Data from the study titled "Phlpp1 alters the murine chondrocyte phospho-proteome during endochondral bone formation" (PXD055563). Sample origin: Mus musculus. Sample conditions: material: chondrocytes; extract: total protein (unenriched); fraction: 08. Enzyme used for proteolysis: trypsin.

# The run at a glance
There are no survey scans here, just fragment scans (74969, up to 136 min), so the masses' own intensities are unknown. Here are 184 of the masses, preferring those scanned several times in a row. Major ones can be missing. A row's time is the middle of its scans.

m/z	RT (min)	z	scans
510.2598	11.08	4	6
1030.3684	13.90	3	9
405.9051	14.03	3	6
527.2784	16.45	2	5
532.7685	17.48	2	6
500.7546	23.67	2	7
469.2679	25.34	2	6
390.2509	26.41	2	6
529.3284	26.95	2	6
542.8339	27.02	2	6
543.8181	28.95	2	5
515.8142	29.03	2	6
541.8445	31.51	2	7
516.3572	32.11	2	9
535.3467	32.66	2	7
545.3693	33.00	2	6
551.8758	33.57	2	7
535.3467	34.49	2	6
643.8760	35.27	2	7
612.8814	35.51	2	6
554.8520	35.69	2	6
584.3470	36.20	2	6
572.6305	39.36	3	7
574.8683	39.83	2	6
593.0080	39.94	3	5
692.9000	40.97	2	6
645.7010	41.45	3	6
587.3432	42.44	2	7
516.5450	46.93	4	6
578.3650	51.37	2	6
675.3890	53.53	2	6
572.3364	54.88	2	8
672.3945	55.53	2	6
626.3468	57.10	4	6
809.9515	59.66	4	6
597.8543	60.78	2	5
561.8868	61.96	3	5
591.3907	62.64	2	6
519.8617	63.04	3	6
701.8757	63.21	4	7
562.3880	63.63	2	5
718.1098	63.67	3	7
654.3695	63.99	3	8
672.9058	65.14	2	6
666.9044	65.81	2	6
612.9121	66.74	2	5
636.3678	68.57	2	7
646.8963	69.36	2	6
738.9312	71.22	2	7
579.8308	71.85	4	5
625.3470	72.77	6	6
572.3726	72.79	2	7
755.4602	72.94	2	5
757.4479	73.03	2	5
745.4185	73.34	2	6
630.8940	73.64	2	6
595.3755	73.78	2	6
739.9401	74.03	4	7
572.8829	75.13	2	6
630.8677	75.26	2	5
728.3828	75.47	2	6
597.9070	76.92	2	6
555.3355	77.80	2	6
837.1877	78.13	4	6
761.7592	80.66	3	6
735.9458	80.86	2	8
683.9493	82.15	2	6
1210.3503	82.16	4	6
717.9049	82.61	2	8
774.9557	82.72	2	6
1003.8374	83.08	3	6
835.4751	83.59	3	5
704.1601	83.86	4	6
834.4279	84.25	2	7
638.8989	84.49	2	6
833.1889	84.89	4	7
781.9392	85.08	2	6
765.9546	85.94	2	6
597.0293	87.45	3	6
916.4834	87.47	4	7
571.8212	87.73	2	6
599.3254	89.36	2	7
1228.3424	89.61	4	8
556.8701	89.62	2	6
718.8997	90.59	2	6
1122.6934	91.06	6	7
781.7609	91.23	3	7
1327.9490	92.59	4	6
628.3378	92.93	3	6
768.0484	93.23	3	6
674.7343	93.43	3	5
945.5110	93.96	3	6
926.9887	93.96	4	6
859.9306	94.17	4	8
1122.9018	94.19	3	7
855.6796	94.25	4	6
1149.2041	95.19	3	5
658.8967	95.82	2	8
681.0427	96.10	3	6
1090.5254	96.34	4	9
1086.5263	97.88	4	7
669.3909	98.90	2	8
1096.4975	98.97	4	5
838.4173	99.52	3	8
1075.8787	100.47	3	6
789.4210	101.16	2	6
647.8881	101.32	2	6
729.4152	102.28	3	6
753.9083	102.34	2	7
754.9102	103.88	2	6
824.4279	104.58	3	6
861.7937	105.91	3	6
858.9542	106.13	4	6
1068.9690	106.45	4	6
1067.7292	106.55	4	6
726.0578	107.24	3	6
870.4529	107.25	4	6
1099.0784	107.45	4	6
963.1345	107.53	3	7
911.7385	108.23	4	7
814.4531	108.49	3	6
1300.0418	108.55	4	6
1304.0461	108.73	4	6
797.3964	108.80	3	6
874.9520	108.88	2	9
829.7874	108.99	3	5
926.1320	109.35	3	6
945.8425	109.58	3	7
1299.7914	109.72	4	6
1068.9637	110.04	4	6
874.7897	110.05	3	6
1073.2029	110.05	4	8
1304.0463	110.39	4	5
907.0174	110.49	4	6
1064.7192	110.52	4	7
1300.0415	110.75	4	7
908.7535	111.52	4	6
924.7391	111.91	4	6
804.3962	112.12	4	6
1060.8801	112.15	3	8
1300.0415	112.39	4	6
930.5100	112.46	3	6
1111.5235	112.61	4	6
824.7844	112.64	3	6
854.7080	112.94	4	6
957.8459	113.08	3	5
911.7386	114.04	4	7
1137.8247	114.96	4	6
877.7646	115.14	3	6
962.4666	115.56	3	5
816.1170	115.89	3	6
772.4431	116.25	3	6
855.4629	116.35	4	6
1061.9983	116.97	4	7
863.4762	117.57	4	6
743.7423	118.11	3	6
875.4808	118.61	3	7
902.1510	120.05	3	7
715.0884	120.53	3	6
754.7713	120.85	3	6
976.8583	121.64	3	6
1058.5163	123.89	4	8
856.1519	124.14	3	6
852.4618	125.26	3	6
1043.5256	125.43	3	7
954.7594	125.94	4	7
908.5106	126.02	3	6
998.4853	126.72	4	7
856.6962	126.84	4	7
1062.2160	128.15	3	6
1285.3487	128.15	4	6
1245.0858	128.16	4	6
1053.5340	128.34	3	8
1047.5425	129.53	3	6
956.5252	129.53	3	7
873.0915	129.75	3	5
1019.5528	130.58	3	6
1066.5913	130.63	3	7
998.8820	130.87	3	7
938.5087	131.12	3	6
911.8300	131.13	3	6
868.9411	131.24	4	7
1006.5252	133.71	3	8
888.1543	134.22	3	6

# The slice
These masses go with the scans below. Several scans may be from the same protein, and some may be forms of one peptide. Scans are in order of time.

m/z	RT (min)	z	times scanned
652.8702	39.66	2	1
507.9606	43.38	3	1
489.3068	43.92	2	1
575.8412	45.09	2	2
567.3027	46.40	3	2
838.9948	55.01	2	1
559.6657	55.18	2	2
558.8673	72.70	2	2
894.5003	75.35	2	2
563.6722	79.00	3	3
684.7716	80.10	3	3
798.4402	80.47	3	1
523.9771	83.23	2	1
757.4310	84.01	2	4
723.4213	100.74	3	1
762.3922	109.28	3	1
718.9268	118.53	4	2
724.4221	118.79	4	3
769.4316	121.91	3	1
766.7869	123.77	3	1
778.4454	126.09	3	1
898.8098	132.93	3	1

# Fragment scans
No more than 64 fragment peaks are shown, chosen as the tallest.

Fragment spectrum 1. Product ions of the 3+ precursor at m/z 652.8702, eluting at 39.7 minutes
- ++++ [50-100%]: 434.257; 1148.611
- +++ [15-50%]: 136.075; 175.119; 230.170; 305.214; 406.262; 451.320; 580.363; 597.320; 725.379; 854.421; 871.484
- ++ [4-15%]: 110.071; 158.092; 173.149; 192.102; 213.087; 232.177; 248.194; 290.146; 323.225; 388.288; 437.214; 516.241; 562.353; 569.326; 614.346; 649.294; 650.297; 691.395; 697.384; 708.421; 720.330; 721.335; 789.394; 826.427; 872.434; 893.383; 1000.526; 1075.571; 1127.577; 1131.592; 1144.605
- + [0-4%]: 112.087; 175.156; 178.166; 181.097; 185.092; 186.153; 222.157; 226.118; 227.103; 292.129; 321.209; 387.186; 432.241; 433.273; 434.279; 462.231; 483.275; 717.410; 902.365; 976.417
Best candidate: unknown

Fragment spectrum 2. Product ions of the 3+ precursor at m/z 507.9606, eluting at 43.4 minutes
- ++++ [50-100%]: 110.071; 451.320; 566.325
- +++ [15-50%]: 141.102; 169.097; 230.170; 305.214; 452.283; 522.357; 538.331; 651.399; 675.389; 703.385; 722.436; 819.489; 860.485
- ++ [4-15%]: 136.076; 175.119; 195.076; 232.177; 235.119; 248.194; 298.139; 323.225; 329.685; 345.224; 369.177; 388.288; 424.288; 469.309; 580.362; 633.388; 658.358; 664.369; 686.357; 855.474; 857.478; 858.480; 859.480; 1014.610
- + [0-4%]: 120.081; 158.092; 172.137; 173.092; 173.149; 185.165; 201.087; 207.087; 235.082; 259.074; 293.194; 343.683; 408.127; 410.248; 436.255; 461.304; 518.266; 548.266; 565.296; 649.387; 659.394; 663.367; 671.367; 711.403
Best candidate: (tmtpro)-FNHPAEAK(tmtpro)
Posterior probability: 99%
From: Pleckstrin homology-like domain family B member 1 (Phldb1, Q6PDH0)
Ion assignments:
b(2)	566.325
immonium H	110.071
y(1)	451.320
b(3)	703.385
a(3)	675.389
b(1)	452.283
y(4)	722.436
y(2)	522.357
intact tag	305.214
y(3)	651.399
int(PA-CO)	141.102
int(PA)	169.097
a(2)	538.331
y(5)	819.489
a(1)	424.288
int(PAE)	298.139
y(3)-H2O	633.388
int(HP)	235.119
b(3)-NH3	686.357
int(PAEA)	369.177
immonium F	120.081
int(AE)	201.087
int(AE-CO)	173.092
y(5) 2+	410.248
b(3)-NH3 2+	343.683

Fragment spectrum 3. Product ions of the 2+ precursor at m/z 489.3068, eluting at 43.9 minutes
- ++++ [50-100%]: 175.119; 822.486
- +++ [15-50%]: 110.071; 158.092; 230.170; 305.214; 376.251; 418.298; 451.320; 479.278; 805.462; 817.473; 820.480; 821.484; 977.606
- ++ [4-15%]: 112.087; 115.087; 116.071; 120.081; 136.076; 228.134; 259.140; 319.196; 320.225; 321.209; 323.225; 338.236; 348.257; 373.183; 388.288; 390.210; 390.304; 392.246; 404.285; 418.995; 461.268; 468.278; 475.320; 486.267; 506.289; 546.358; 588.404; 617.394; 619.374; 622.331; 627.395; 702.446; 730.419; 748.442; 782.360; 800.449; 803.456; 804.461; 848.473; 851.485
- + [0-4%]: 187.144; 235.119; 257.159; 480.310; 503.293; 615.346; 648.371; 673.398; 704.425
Best candidate: (tmtpro)-AVLGGTR
Posterior probability: 95%
From: Protein-tyrosine sulfotransferase 2 (Tpst2, O88856)
Ion assignments:
y(1)	175.119
intact tag	305.214
parent	977.606
b(1)	376.251
y(1)-NH3	158.092
b(2)	475.320
a(1)	348.257
immonium R-NH3	112.087
y(4)-NH3	373.183
y(5)-NH3	486.267
b(3)	588.404
int(LGG)	228.134
y(2)-NH3	259.140
y(4)	390.210
b(5)	702.446
y(5)	503.293

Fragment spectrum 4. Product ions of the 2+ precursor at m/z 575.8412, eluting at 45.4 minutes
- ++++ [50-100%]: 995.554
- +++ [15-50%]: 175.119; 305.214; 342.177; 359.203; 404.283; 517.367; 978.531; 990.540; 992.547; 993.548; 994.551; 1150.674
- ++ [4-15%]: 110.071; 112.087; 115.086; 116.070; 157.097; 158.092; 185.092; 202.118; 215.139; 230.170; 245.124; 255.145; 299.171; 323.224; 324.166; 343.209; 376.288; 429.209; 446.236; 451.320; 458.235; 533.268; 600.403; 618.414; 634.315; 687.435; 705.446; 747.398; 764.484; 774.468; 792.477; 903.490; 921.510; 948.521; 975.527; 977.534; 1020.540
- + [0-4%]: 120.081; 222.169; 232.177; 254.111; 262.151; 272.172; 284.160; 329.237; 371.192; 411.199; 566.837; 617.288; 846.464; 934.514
Best candidate: (tmtpro)-VLTSSPSR
Posterior probability: 99%
From: Pleckstrin homology-like domain family B member 1 (Phldb1, Q6PDH0)
Ion assignments:
y(3)-NH3	342.177
y(1)	175.119
parent	1150.674
b(1)	404.283
y(3)	359.203
b(2)	517.367
intact tag	305.214
a(1)	376.288
y(7)	747.398
y(1)-NH3	158.092
y(4)	446.236
y(2)-NH3	245.124
b(3)	618.414
y(4)-NH3	429.209
b(4)	705.446
y(6)	634.315
b(4)-H2O	687.435
y(5)	533.268
b(5)-H2O	774.468
b(5)	792.477
immonium R-NH3	112.087
a(5)	764.484
b(3)-H2O	600.403
y(6)-NH3	617.288
y(2)	262.151
parent-H2O 2+	566.837

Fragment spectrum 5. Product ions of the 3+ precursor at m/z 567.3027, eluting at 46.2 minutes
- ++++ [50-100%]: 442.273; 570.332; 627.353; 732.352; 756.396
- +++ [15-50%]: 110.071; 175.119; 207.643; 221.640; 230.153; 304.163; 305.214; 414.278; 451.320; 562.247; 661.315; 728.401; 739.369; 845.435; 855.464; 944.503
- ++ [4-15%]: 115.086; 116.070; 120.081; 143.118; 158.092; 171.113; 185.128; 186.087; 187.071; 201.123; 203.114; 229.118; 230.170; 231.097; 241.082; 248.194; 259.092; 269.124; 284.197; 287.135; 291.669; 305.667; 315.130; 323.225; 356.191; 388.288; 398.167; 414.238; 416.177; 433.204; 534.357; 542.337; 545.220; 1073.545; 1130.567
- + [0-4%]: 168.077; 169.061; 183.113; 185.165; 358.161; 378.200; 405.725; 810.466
Best candidate: (tmtpro)-HQGEVLAVEEER
Posterior probability: 99%
From: Pleckstrin homology-like domain family B member 1 (Phldb1, Q6PDH0)
Ion assignments:
b(4)	756.396
b(1)	442.273
b(3)	627.353
y(6)	732.352
b(2)	570.332
y(7)	845.435
a(4)	728.401
y(2)	304.163
a(1)	414.278
y(1)	175.119
intact tag	305.214
y(5)	661.315
b(5)	855.464
y(8)	944.503
immonium H	110.071
b(1) 2+	221.640
b(4)-NH3	739.369
y(4)	562.247
y(3)	433.204
y(1)-NH3	158.092
y(10)	1130.567
a(2)	542.337
y(2)-NH3	287.135
int(EE)	259.092
int(EV)	229.118
b(3)-NH3 2+	305.667
int(AV-CO)	143.118
int(QG)	186.087
int(LA)	185.128
int(QGE)	315.130
int(EE-H2O)	241.082
int(VLA)	284.197
int(AV)	171.113
int(GE)	187.071
int(EV-CO)	201.123
y(9)	1073.545
y(4)-NH3	545.220
y(3)-NH3	416.177
int(EE-CO)	231.097
int(GE-H2O)	169.061
int(VEE)	358.161

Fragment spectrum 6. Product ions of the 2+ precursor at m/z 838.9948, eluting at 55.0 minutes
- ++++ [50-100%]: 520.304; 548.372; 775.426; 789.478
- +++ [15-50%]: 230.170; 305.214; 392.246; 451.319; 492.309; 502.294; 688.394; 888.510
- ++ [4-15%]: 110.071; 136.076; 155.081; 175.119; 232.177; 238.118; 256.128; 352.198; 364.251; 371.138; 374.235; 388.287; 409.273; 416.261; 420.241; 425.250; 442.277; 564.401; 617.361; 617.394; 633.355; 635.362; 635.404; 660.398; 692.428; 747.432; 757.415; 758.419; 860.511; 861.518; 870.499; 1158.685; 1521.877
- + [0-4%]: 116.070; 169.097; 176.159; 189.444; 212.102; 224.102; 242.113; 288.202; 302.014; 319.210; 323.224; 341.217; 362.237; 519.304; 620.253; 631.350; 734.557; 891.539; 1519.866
Best candidate: (tmtpro)-SQPASIPGSPK(tmtpro)
Posterior probability: 99%
From: Pleckstrin homology-like domain family B member 1 (Phldb1, Q6PDH0)
Ion assignments:
y(5)	789.478
y(2)	548.372
b(2)	520.304
b(5)	775.426
b(1)	392.246
b(6)	888.510
b(4)	688.394
y(1)	451.319
intact tag	305.214
b(2)-H2O	502.294
a(2)	492.309
b(6)-H2O	870.499
y(3)	635.404
a(5)	747.432
b(5)-H2O	757.415
a(1)	364.251
a(4)	660.398
int(PAS)	256.128
int(PAS-H2O)	238.118
a(6)	860.511
y(4)	692.428
b(3)	617.361
y(3)-H2O	617.394
int(PG)	155.081
int(PGS)	242.113
int(PA)	169.097
int(PGS-H2O)	224.102

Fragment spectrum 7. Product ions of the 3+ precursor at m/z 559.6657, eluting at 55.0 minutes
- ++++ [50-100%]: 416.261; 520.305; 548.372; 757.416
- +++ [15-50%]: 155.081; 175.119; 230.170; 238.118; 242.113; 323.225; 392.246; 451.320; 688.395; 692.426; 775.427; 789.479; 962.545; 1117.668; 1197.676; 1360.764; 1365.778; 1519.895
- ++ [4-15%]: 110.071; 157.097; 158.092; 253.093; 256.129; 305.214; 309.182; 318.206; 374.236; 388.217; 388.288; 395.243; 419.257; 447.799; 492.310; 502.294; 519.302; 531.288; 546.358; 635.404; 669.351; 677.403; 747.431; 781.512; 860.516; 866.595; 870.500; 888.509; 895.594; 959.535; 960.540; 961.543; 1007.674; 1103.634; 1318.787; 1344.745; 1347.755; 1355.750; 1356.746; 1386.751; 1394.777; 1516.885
Same neutral mass as scan 6, in a different charge state and at about the same time. The peaks in common include that scan's b(4), b(5), b(6), y(1), y(2), y(3), y(4) and y(5).
Best candidate: (tmtpro)-SQPASIPGSPK(tmtpro)
Posterior probability: 99%
From: Pleckstrin homology-like domain family B member 1 (Phldb1, Q6PDH0)
Ion assignments:
b(2)	520.305
y(2)	548.372
b(5)-H2O	757.416
y(5)	789.479
y(1)	451.320
b(5)	775.427
b(1)	392.246
int(PG)	155.081
int(PAS-H2O)	238.118
y(4)	692.426
int(PGS)	242.113
b(4)	688.395
b(2)-H2O	502.294
intact tag	305.214
a(2)	492.310
y(3)	635.404
a(5)	747.431
y(5) 2+	395.243
a(6)	860.516
b(6)	888.509
int(PAS)	256.129
y(3) 2+	318.206
b(6)-H2O	870.500

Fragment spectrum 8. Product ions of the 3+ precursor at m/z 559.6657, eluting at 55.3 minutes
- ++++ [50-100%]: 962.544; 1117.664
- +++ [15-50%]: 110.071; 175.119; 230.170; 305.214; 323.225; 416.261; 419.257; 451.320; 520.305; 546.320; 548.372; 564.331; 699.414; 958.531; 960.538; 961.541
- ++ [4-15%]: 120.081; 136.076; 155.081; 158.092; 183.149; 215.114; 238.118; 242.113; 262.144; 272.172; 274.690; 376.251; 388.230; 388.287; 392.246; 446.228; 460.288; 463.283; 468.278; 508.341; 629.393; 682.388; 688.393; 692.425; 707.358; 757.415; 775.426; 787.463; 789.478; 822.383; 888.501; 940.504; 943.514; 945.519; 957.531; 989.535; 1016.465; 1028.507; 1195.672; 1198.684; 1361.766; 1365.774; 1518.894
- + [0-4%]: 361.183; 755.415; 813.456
Same precursor as scan 7 and at about the same time. The peaks in common include scan 7's b(1), b(2), b(4), b(5), y(1), y(2), y(4) and y(5).
Best candidate: (tmtpro)-SQPASIPGSPK(tmtpro)
Posterior probability: 99%
From: Pleckstrin homology-like domain family B member 1 (Phldb1, Q6PDH0)
Ion assignments:
b(2)	520.305
y(1)	451.320
y(2)	548.372
intact tag	305.214
b(5)-H2O	757.415
b(1)	392.246
b(5)	775.426
y(5)	789.478
y(4)	692.425
y(2) 2+	274.690
b(4)	688.393

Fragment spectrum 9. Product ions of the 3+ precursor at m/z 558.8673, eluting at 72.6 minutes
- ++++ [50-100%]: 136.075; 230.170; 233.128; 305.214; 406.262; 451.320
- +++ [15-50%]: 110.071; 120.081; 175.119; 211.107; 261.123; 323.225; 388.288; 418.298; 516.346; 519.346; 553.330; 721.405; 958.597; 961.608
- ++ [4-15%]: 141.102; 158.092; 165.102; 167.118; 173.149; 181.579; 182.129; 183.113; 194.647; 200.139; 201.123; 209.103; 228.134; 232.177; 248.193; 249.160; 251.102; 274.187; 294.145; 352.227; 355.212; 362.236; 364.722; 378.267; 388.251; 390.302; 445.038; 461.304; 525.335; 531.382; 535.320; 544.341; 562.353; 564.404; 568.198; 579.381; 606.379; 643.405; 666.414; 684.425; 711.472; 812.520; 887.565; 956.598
Best candidate: no reliable match

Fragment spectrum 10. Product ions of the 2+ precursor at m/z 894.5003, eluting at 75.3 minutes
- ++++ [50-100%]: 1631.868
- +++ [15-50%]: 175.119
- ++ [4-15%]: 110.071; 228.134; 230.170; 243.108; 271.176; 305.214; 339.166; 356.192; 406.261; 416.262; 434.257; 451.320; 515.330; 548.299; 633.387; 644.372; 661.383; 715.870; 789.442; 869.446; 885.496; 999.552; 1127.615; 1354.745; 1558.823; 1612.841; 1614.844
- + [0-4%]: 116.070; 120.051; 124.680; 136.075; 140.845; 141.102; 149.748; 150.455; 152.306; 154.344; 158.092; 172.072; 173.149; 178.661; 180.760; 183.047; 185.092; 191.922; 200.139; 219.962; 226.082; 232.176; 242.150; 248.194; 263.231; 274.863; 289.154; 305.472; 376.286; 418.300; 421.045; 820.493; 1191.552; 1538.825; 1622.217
Best candidate: (tmtpro)-ENLQLNQEVGAIR
Posterior probability: 99%
From: N-acetyltaurine hydrolase (Pter, Q60866)
Ion assignments:
y(1)	175.119
b(1)	434.257
intact tag	305.214
y(5)	515.330
b(2)	548.299
b(3)	661.383
a(1)	406.261
a(3)	633.387
y(10)	1127.615
b(4)	789.442
y(9)	999.552
y(8)-NH3	869.446
y(12)	1354.745
int(VGA)	228.134
y(2)-NH3	271.176
int(NLQ)	356.192
y(6)	644.372
y(4)	416.262
parent-H2O 2+	885.496
int(GAI)	242.150
y(1)-NH3	158.092

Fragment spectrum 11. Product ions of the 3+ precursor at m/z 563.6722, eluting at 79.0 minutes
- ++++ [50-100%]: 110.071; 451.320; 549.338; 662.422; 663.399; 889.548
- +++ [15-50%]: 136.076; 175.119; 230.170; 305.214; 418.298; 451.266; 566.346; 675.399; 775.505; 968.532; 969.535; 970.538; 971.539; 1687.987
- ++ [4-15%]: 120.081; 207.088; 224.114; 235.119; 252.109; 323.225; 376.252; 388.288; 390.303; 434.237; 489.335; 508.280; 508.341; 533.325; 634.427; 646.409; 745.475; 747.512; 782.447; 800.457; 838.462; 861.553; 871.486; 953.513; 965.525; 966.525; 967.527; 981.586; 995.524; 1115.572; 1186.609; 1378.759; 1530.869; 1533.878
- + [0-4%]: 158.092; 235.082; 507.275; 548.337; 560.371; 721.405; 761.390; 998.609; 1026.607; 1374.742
Best candidate: (tmtpro)-IMLLNHPDK(tmtpro)
Posterior probability: 85%
Competing matches: (tmtpro)-IMILNHPDK(tmtpro) 10%
The sequence fits with Ile and with Leu.
From: Mitochondrial import inner membrane translocase subunit TIM14 (Dnajc19, Q9CQV7) (or a close relative)
Ion assignments for the leading candidate:
y(3)	663.399
immonium H	110.071
y(1)	451.320
b(3)	662.422
b(2)	549.338
b(5)	889.548
b(1)	418.298
b(4)	775.505
y(2)	566.346
intact tag	305.214
a(5)	861.553
a(1)	390.303
a(3)	634.427
y(4)	800.457
y(4)-H2O	782.447
int(NH)	252.109
int(HP)	235.119
int(NH-CO)	224.114
a(4)	747.512
y(2)-H2O	548.337
a(6)	998.609
b(6)	1026.607

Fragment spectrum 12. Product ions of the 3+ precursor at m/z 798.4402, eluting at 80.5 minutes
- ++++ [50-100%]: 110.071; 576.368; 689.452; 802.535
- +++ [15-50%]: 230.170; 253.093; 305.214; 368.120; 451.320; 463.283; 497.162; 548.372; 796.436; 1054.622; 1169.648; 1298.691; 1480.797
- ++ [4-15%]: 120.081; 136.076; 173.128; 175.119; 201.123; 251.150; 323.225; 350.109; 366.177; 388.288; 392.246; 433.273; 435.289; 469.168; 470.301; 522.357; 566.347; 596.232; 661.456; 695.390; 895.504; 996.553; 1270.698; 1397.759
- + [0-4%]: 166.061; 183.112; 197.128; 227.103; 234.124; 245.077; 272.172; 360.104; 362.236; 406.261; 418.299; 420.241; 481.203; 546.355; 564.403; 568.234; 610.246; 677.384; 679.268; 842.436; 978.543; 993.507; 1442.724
Best candidate: (tmtpro)-SALILHDDEVTVTEDK(tmtpro)
Posterior probability: 99%
From: Large ribosomal subunit protein P1 (Rplp1, P47955)
Ion assignments:
b(3)	576.368
b(4)	689.452
b(5)	802.535
immonium H	110.071
y(1)	451.320
b(8)	1169.648
b(9)	1298.691
b(2)	463.283
int(HDD)	368.120
intact tag	305.214
y(4)	796.436
int(HD)	253.093
a(3)	548.372
int(HDDE)	497.162
b(7)	1054.622
b(11)-H2O	1480.797
a(9)	1270.698
y(6)	996.553
y(2)	566.347
b(1)	392.246
y(3)	695.390
y(5)	895.504
b(6) 2+	470.301
a(4)	661.456
b(10)	1397.759
int(LH)	251.150
int(VT)	201.123
int(VT-CO)	173.128
int(LHD)	366.177
a(2)	435.289
int(DDE)	360.104
int(LHDD)	481.203
y(6)-H2O	978.543
y(3)-H2O	677.384
int(VT-H2O)	183.112
int(DE)	245.077

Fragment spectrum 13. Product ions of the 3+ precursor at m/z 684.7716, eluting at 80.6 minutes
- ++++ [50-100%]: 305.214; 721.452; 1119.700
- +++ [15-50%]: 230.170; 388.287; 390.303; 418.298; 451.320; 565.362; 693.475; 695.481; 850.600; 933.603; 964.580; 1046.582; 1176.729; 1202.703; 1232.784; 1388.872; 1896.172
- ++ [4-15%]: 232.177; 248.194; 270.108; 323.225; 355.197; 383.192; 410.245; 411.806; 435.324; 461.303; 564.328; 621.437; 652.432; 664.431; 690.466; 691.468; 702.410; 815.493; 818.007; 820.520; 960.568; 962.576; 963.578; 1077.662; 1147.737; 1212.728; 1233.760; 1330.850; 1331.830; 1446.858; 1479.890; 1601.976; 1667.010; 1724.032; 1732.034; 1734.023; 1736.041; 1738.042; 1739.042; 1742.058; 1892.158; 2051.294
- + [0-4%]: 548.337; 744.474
Best candidate: (tmtpro)-LK(tmtpro)PGDLVGVNK(tmtpro)
Posterior probability: 99%
From: 26S proteasome regulatory subunit 6A (Psmc3, O88685)
Ion assignments:
b(5)	1119.700
intact tag	305.214
y(4)	721.452
b(1)	418.298
y(9)	1202.703
y(2)	565.362
b(2)	850.600
y(1)	451.320
b(6)	1232.784
a(1)	390.303
b(8)	1388.872
y(6)	933.603
y(5)	820.520
int(PGD)	270.108
int(PGDL)	383.192
y(3)	664.431
int(K(tmtpro)PGD)	702.410
b(10)	1601.976
y(10) 2+	818.007
y(2)-NH3	548.337
b(9) 2+	744.474

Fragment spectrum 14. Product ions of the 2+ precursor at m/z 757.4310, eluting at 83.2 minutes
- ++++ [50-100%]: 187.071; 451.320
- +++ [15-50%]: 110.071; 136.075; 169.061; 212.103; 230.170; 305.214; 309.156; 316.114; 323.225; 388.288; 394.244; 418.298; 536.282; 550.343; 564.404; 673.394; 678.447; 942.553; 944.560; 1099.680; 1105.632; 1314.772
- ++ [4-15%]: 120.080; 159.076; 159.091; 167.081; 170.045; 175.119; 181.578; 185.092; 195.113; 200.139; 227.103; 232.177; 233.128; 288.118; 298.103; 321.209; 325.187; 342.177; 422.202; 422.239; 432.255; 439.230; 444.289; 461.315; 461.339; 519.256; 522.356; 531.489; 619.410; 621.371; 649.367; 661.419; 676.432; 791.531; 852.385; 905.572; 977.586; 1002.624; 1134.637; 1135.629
Best candidate: (ac)-SGEVPPNINIK(tmtpro)
Posterior probability: 99%
From: Sideroflexin-1 (Sfxn1, Q99JR1)
Ion assignments:
y(1)	451.320
b(2)	187.071
y(7) 2+	550.343
y(3)	678.447
intact tag	305.214
y(2)	564.404
b(3)	316.114
int(PPN)	309.156
y(7)	1099.680
int(PPNIN)	536.282
b(2)-H2O	169.061
int(PPNI)	422.239
y(4)	791.531
y(6)	1002.624
int(PNIN)	439.230
int(PNI)	325.187
a(3)	288.118
y(5)	905.572
b(3)-H2O	298.103
a(2)	159.076
int(PPNINI)	649.367
y(3)-NH3	661.419
int(NIN)	342.177

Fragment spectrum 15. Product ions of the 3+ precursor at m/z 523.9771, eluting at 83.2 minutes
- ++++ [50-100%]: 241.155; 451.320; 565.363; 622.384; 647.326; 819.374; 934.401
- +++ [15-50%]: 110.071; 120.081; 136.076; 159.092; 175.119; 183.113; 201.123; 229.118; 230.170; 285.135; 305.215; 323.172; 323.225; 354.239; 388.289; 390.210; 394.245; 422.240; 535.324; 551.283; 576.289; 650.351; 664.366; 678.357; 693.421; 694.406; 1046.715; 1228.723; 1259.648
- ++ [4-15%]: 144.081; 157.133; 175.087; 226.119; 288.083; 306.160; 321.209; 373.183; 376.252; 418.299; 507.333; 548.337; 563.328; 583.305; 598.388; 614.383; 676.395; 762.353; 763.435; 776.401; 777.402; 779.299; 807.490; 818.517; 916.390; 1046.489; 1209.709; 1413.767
Best candidate: IDIPPGAVLENK(tmtpro)
Posterior probability: 99%
From: UTP--glucose-1-phosphate uridylyltransferase (Ugp2, Q91ZJ5)
Ion assignments:
y(1)	451.320
y(2)	565.363
intact tag	305.215
b(2)	229.118
a(2)	201.123
int(PPGAV)	422.240
y(3)	694.406
int(PPGA)	323.172
b(7)	664.366
y(9)	1228.723
int(PPGAVL)	535.324
y(2)-NH3	548.337
int(PGA)	226.119
y(3)-H2O	676.395
y(4)	807.490
b(8)	763.435

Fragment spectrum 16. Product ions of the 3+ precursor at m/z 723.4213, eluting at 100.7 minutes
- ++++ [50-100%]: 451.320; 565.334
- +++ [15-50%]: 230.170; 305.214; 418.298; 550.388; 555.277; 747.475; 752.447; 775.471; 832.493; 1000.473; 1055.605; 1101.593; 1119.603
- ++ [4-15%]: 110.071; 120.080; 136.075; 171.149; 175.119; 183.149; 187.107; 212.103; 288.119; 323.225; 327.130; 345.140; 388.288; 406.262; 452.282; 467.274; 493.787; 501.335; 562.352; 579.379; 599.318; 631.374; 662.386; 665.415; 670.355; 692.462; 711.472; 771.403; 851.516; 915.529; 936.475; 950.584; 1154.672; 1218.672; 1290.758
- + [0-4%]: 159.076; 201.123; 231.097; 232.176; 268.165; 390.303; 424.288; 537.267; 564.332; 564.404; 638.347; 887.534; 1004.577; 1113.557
Best candidate: (tmtpro)-LM(ox)PLGTADVVVSDVK(tmtpro)
Posterior probability: 99%
From: Multivesicular body subunit 12A (Mvb12a, Q78HU3)
Ion assignments:
b(2)	565.334
y(1)	451.320
b(4)	775.471
b(8)	1119.603
y(4)	752.447
y(2)	550.388
b(1)	418.298
b(5)	832.493
a(4)	747.475
b(8)-H2O	1101.593
intact tag	305.214
b(8)-CH4SO	1055.605
int(PLGTAD)	555.277
y(5)	851.516
y(3)	665.415
b(2)-CH4SO	501.335
b(6)-H2O	915.529
b(3)	662.386
int(GTAD)	345.140
y(6)	950.584
b(9)	1218.672
b(4)-CH4SO	711.472
int(VS)	187.107
int(TAD)	288.119
b(9)-CH4SO	1154.672
a(1)	390.303
int(PLG)	268.165
int(GT)	159.076
b(7)	1004.577
Probable second peptide in the scan: (tmtpro)-FM(ox)ATNDLMTELQK(tmtpro) (3+), giving y(2) 579.379, b(2) 599.318, b(3) 670.355, y(3) 692.462, b(4) 771.403, b(6) 1000.473, b(7) 1113.557

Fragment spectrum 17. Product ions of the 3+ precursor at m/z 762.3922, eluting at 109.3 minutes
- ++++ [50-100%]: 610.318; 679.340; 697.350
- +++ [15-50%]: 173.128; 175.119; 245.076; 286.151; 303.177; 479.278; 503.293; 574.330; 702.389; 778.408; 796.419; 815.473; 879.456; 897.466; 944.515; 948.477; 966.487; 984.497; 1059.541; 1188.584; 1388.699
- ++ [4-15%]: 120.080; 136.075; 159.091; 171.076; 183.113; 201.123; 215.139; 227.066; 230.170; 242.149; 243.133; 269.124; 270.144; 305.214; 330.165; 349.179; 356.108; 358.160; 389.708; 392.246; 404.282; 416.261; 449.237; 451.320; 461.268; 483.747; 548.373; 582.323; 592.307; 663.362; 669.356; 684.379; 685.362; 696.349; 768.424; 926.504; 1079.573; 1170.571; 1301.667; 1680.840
Best candidate: (tmtpro)-SSMSVTSLEDELQASIQR
Posterior probability: 99%
From: Sideroflexin-1 (Sfxn1, Q99JR1)
Ion assignments:
b(4)	697.350
b(4)-H2O	679.340
b(3)	610.318
y(9)	1059.541
y(6)	702.389
y(5)	574.330
y(10)	1188.584
b(5)	796.419
b(7)-H2O	966.487
y(7)	815.473
y(4)	503.293
y(8)	944.515
y(1)	175.119
b(6)-H2O	879.456
b(2)	479.278
b(6)	897.466
y(2)	303.177
int(ED)	245.076
b(5)-H2O	778.408
b(7)	984.497
int(VT-CO)	173.128
y(12)	1388.699
y(2)-NH3	286.151
y(10)-H2O	1170.571
y(3)	416.261
intact tag	305.214
a(5)	768.424
y(6)-NH3	685.362
b(1)	392.246
int(VT)	201.123
y(11)	1301.667
a(4)	669.356
int(LQ)	242.149
int(LED)	358.160
a(3)	582.323
y(8)-H2O	926.504
int(ED-H2O)	227.066
int(LE)	243.133
b(3)-H2O	592.307
b(2)-H2O	461.268
int(VT-H2O)	183.113
int(SLE)	330.165
int(LE-CO)	215.139
y(6)-H2O	684.379
b(8)-H2O	1079.573

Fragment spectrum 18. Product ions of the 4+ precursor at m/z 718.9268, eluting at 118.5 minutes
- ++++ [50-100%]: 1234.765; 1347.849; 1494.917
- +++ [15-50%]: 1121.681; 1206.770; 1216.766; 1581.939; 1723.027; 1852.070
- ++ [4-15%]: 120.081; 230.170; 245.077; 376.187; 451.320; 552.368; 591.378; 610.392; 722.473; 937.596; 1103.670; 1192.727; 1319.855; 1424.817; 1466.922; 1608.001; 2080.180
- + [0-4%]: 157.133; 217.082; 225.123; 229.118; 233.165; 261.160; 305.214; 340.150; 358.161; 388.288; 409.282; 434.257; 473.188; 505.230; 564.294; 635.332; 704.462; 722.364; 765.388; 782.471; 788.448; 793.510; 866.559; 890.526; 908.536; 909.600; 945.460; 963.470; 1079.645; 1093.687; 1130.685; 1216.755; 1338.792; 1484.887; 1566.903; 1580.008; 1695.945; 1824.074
Best candidate: (tmtpro)-EK(tmtpro)APSIIFIDELDAIGTK(tmtpro)
Posterior probability: 99%
From: 26S proteasome regulatory subunit 6A (Psmc3, O88685)
Ion assignments:
b(7)	1347.849
b(6)	1234.765
b(8)	1494.917
b(10)	1723.027
b(5)	1121.681
a(6)	1206.770
b(11)	1852.070
b(3)	937.596
y(1)	451.320
y(3)-H2O	591.378
y(2)	552.368
b(5)-H2O	1103.670
immonium F	120.081
b(9)	1608.001
a(7)	1319.855
a(8)	1466.922
y(4)	722.473
int(DE)	245.077
b(13)	2080.180
int(FID)	376.187
int(IDE)	358.161
int(IF-CO)	233.165
int(ID)	229.118
b(2)	866.559
y(4)-H2O	704.462
intact tag	305.214
b(6)-H2O	1216.755
int(IF)	261.160
y(6)	908.536
a(5)	1093.687
int(DELD)	473.188
y(5)	793.510
a(11)	1824.074
int(DE-CO)	217.082
int(IDE-H2O)	340.150
b(1)	434.257
int(FIDE)	505.230
a(3)	909.600
y(6)-H2O	890.526
a(9)	1580.008

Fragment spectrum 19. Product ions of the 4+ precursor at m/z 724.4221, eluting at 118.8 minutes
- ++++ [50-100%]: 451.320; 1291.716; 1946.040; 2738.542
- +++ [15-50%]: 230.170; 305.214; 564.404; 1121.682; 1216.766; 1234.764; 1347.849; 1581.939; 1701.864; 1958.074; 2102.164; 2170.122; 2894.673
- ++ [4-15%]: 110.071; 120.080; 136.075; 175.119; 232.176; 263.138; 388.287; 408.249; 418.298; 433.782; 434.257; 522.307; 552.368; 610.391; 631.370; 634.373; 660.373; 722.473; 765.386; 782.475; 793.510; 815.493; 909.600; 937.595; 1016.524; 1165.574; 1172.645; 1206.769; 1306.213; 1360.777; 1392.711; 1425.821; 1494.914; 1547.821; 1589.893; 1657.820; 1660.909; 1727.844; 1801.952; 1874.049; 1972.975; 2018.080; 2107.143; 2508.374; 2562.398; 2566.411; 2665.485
Relative to scan 18, this peptide measures about 21.98 Da heavier. Shared peaks include that scan's b(5), b(6), b(7), b(8), y(1), y(2), y(4) and y(5). Moved by the same mass: scan 18's b(11) to 1874.049, b(13) to 2102.164.
Best candidate: (tmtpro)-EK(tmtpro)APSIIFIDELDAIGTK(tmtpro) + a sodium ion in place of a proton (+21.982 Da) (site open)
Posterior probability: 90%
From: 26S proteasome regulatory subunit 6A (Psmc3, O88685)
Ion assignments:
y(1)	451.320
parent	2894.673
b(13)	2102.164
b(7)	1347.849
b(6)	1234.764
y(15)	1958.074
intact tag	305.214
b(5)	1121.682
b(3)	937.595
y(8)	1172.645
y(5)	793.510
immonium F	120.080
a(6)	1206.769
b(11)	1874.049
b(8)	1494.914
a(3)	909.600
b(1)	434.257
y(12)	1660.909
y(11)	1547.821
y(2)	552.368
y(4)	722.473
b(2) 2+	433.782

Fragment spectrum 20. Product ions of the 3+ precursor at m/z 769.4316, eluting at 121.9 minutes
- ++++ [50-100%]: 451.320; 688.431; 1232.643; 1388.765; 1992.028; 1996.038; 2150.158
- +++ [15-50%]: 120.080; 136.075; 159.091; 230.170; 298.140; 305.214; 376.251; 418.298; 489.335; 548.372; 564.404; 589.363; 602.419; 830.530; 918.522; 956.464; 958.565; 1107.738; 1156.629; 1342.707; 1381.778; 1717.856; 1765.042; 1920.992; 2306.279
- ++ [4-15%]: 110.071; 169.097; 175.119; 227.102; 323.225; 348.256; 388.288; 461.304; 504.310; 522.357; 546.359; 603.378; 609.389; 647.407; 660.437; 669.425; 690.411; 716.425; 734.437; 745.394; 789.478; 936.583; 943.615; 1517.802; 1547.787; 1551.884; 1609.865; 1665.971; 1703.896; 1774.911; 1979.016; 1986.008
Best candidate: unknown

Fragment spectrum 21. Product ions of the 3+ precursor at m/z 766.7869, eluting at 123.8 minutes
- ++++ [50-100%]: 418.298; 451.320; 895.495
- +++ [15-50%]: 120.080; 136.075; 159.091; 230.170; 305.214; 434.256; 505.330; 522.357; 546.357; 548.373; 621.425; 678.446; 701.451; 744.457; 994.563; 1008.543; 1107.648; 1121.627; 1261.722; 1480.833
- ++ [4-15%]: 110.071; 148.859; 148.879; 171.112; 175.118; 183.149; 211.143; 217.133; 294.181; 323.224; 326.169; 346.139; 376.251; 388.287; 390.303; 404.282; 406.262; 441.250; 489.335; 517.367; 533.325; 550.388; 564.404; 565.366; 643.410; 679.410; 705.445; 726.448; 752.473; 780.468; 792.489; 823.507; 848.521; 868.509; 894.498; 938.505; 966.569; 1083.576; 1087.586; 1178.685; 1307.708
Best candidate: (tmtpro)-IFNTNNLWISLGAVK(tmtpro)
Posterior probability: 99%
From: UTP--glucose-1-phosphate uridylyltransferase (Ugp2, Q91ZJ5)
Ion assignments:
y(1)	451.320
b(1)	418.298
b(7)	1121.627
b(6)	1008.543
immonium F	120.080
intact tag	305.214
y(4)	678.446
immonium W	159.091
y(3)	621.425
y(2)	550.388
a(1)	390.303
b(5)	894.498
b(8)	1307.708
b(2)	565.366
b(3)	679.410

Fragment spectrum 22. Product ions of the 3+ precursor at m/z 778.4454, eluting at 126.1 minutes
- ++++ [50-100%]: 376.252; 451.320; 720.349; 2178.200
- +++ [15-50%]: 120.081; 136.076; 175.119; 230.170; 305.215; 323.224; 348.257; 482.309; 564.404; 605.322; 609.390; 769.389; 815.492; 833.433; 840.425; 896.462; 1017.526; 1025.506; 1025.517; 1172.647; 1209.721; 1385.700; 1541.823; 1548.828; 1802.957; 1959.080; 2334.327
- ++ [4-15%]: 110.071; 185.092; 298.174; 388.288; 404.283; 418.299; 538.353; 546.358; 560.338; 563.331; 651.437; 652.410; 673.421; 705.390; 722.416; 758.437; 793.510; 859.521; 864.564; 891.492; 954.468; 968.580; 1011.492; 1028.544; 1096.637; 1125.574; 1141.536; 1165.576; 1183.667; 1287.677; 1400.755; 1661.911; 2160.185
Compared with scan 19, the neutral mass is about 561.34 Da lighter. Shared peaks include scan 19's y(1), y(5) and y(8). Shifted by that mass: that scan's b(3) to 376.252 (b(1) here), b(5) to 560.338 (b(3) here), b(6) to 673.421 (b(4) here).
Best candidate: (tmtpro)-APSIIFIDELDAIGTK(tmtpro) with a sodium ion in place of a proton (+21.982 Da); the site is not settled
Posterior probability: 90%
From: 26S proteasome regulatory subunit 6A (Psmc3, O88685)
Ion assignments:
y(1)	451.320
b(1)	376.252
intact tag	305.215
immonium F	120.081
a(1)	348.257
y(3)	609.390
y(8)	1172.647
b(4)	673.421
y(9)	1287.677
b(3)	560.338
y(10)	1400.755
y(5)	793.510
int(PSI)	298.174

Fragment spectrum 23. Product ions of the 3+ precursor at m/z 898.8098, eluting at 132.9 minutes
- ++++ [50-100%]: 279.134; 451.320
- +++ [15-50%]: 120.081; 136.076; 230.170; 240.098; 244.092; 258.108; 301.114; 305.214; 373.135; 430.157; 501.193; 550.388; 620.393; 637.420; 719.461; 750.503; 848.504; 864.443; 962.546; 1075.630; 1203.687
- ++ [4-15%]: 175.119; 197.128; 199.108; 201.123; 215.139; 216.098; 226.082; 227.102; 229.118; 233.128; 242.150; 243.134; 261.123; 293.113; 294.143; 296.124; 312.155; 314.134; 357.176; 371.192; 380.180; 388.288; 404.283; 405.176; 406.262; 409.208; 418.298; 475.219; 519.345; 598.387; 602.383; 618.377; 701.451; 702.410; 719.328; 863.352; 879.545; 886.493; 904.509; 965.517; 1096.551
Best candidate: (ac)-SQDGASQFQEVILQELELSVK(tmtpro)
Posterior probability: 99%
From: UTP--glucose-1-phosphate uridylyltransferase (Ugp2, Q91ZJ5)
Ion assignments:
y(1)	451.320
y(3)	637.420
b(4)	430.157
y(2)	550.388
y(3)-NH3	620.393
immonium F	120.081
b(2)-H2O	240.098
y(4)	750.503
b(2)	258.108
intact tag	305.214
b(3)	373.135
int(DGA)	244.092
int(QDG)	301.114
b(5)	501.193
y(5)	879.545
int(QEV)	357.176
int(GAS)	216.098
b(8)	863.352
int(LQE)	371.192
int(FQE)	405.176

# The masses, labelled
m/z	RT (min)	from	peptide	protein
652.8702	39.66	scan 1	not assigned	-
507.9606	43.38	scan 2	(tmtpro)-FNHPAEAK(tmtpro)	Phldb1
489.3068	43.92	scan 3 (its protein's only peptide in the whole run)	(tmtpro)-AVLGGTR	Tpst2 (rests on one peptide)
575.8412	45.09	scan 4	(tmtpro)-VLTSSPSR	Phldb1
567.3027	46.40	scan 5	(tmtpro)-HQGEVLAVEEER	Phldb1
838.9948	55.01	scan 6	(tmtpro)-SQPASIPGSPK(tmtpro)	Phldb1
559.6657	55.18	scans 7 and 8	(tmtpro)-SQPASIPGSPK(tmtpro)	Phldb1
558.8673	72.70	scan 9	not assigned	-
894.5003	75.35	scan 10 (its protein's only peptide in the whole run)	(tmtpro)-ENLQLNQEVGAIR	Pter (rests on one peptide)
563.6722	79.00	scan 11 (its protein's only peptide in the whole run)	(tmtpro)-IMLLNHPDK(tmtpro)	Dnajc19 (or a close relative) (rests on one peptide)
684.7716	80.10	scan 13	(tmtpro)-LK(tmtpro)PGDLVGVNK(tmtpro)	Psmc3
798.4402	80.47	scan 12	(tmtpro)-SALILHDDEVTVTEDK(tmtpro)	Rplp1
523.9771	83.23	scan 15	IDIPPGAVLENK(tmtpro)	Ugp2
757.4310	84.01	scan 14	(ac)-SGEVPPNINIK(tmtpro)	Sfxn1
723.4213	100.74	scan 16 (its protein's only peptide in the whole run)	(tmtpro)-LM(ox)PLGTADVVVSDVK(tmtpro)	Mvb12a (rests on one peptide)
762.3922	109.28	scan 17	(tmtpro)-SSMSVTSLEDELQASIQR	Sfxn1
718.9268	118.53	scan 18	(tmtpro)-EK(tmtpro)APSIIFIDELDAIGTK(tmtpro)	Psmc3
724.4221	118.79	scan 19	(tmtpro)-EK(tmtpro)APSIIFIDELDAIGTK(tmtpro) with a sodium ion in place of a proton (+21.982 Da) (unlocalised)	Psmc3
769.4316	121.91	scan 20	not assigned	-
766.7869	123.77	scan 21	(tmtpro)-IFNTNNLWISLGAVK(tmtpro)	Ugp2
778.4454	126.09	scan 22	(tmtpro)-APSIIFIDELDAIGTK(tmtpro) with a sodium ion in place of a proton (+21.982 Da); the site is not settled	Psmc3
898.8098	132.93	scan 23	(ac)-SQDGASQFQEVILQELELSVK(tmtpro)	Ugp2

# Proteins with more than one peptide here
- Scans 2, 4, 5, 6, 7 and 8: 4 peptides of Pleckstrin homology-like domain family B member 1 (Phldb1, Q6PDH0). These scans cover residues 132-139, 374-384, 416-423 and 714-725 of its 1371 residues.
- Scans 13, 18, 19 and 22: 3 peptides of 26S proteasome regulatory subunit 6A (Psmc3, O88685). These scans cover residues 148-158 and 280-297 of its 442 residues.
- Scans 14 and 17: 2 peptides of Sideroflexin-1 (Sfxn1, Q99JR1). These scans cover residues 2-12 and 291-308 of its 322 residues.
- Scans 15, 21 and 23: 3 peptides of UTP--glucose-1-phosphate uridylyltransferase (Ugp2, Q91ZJ5). These scans cover residues 13-33, 326-340 and 486-497 of its 508 residues.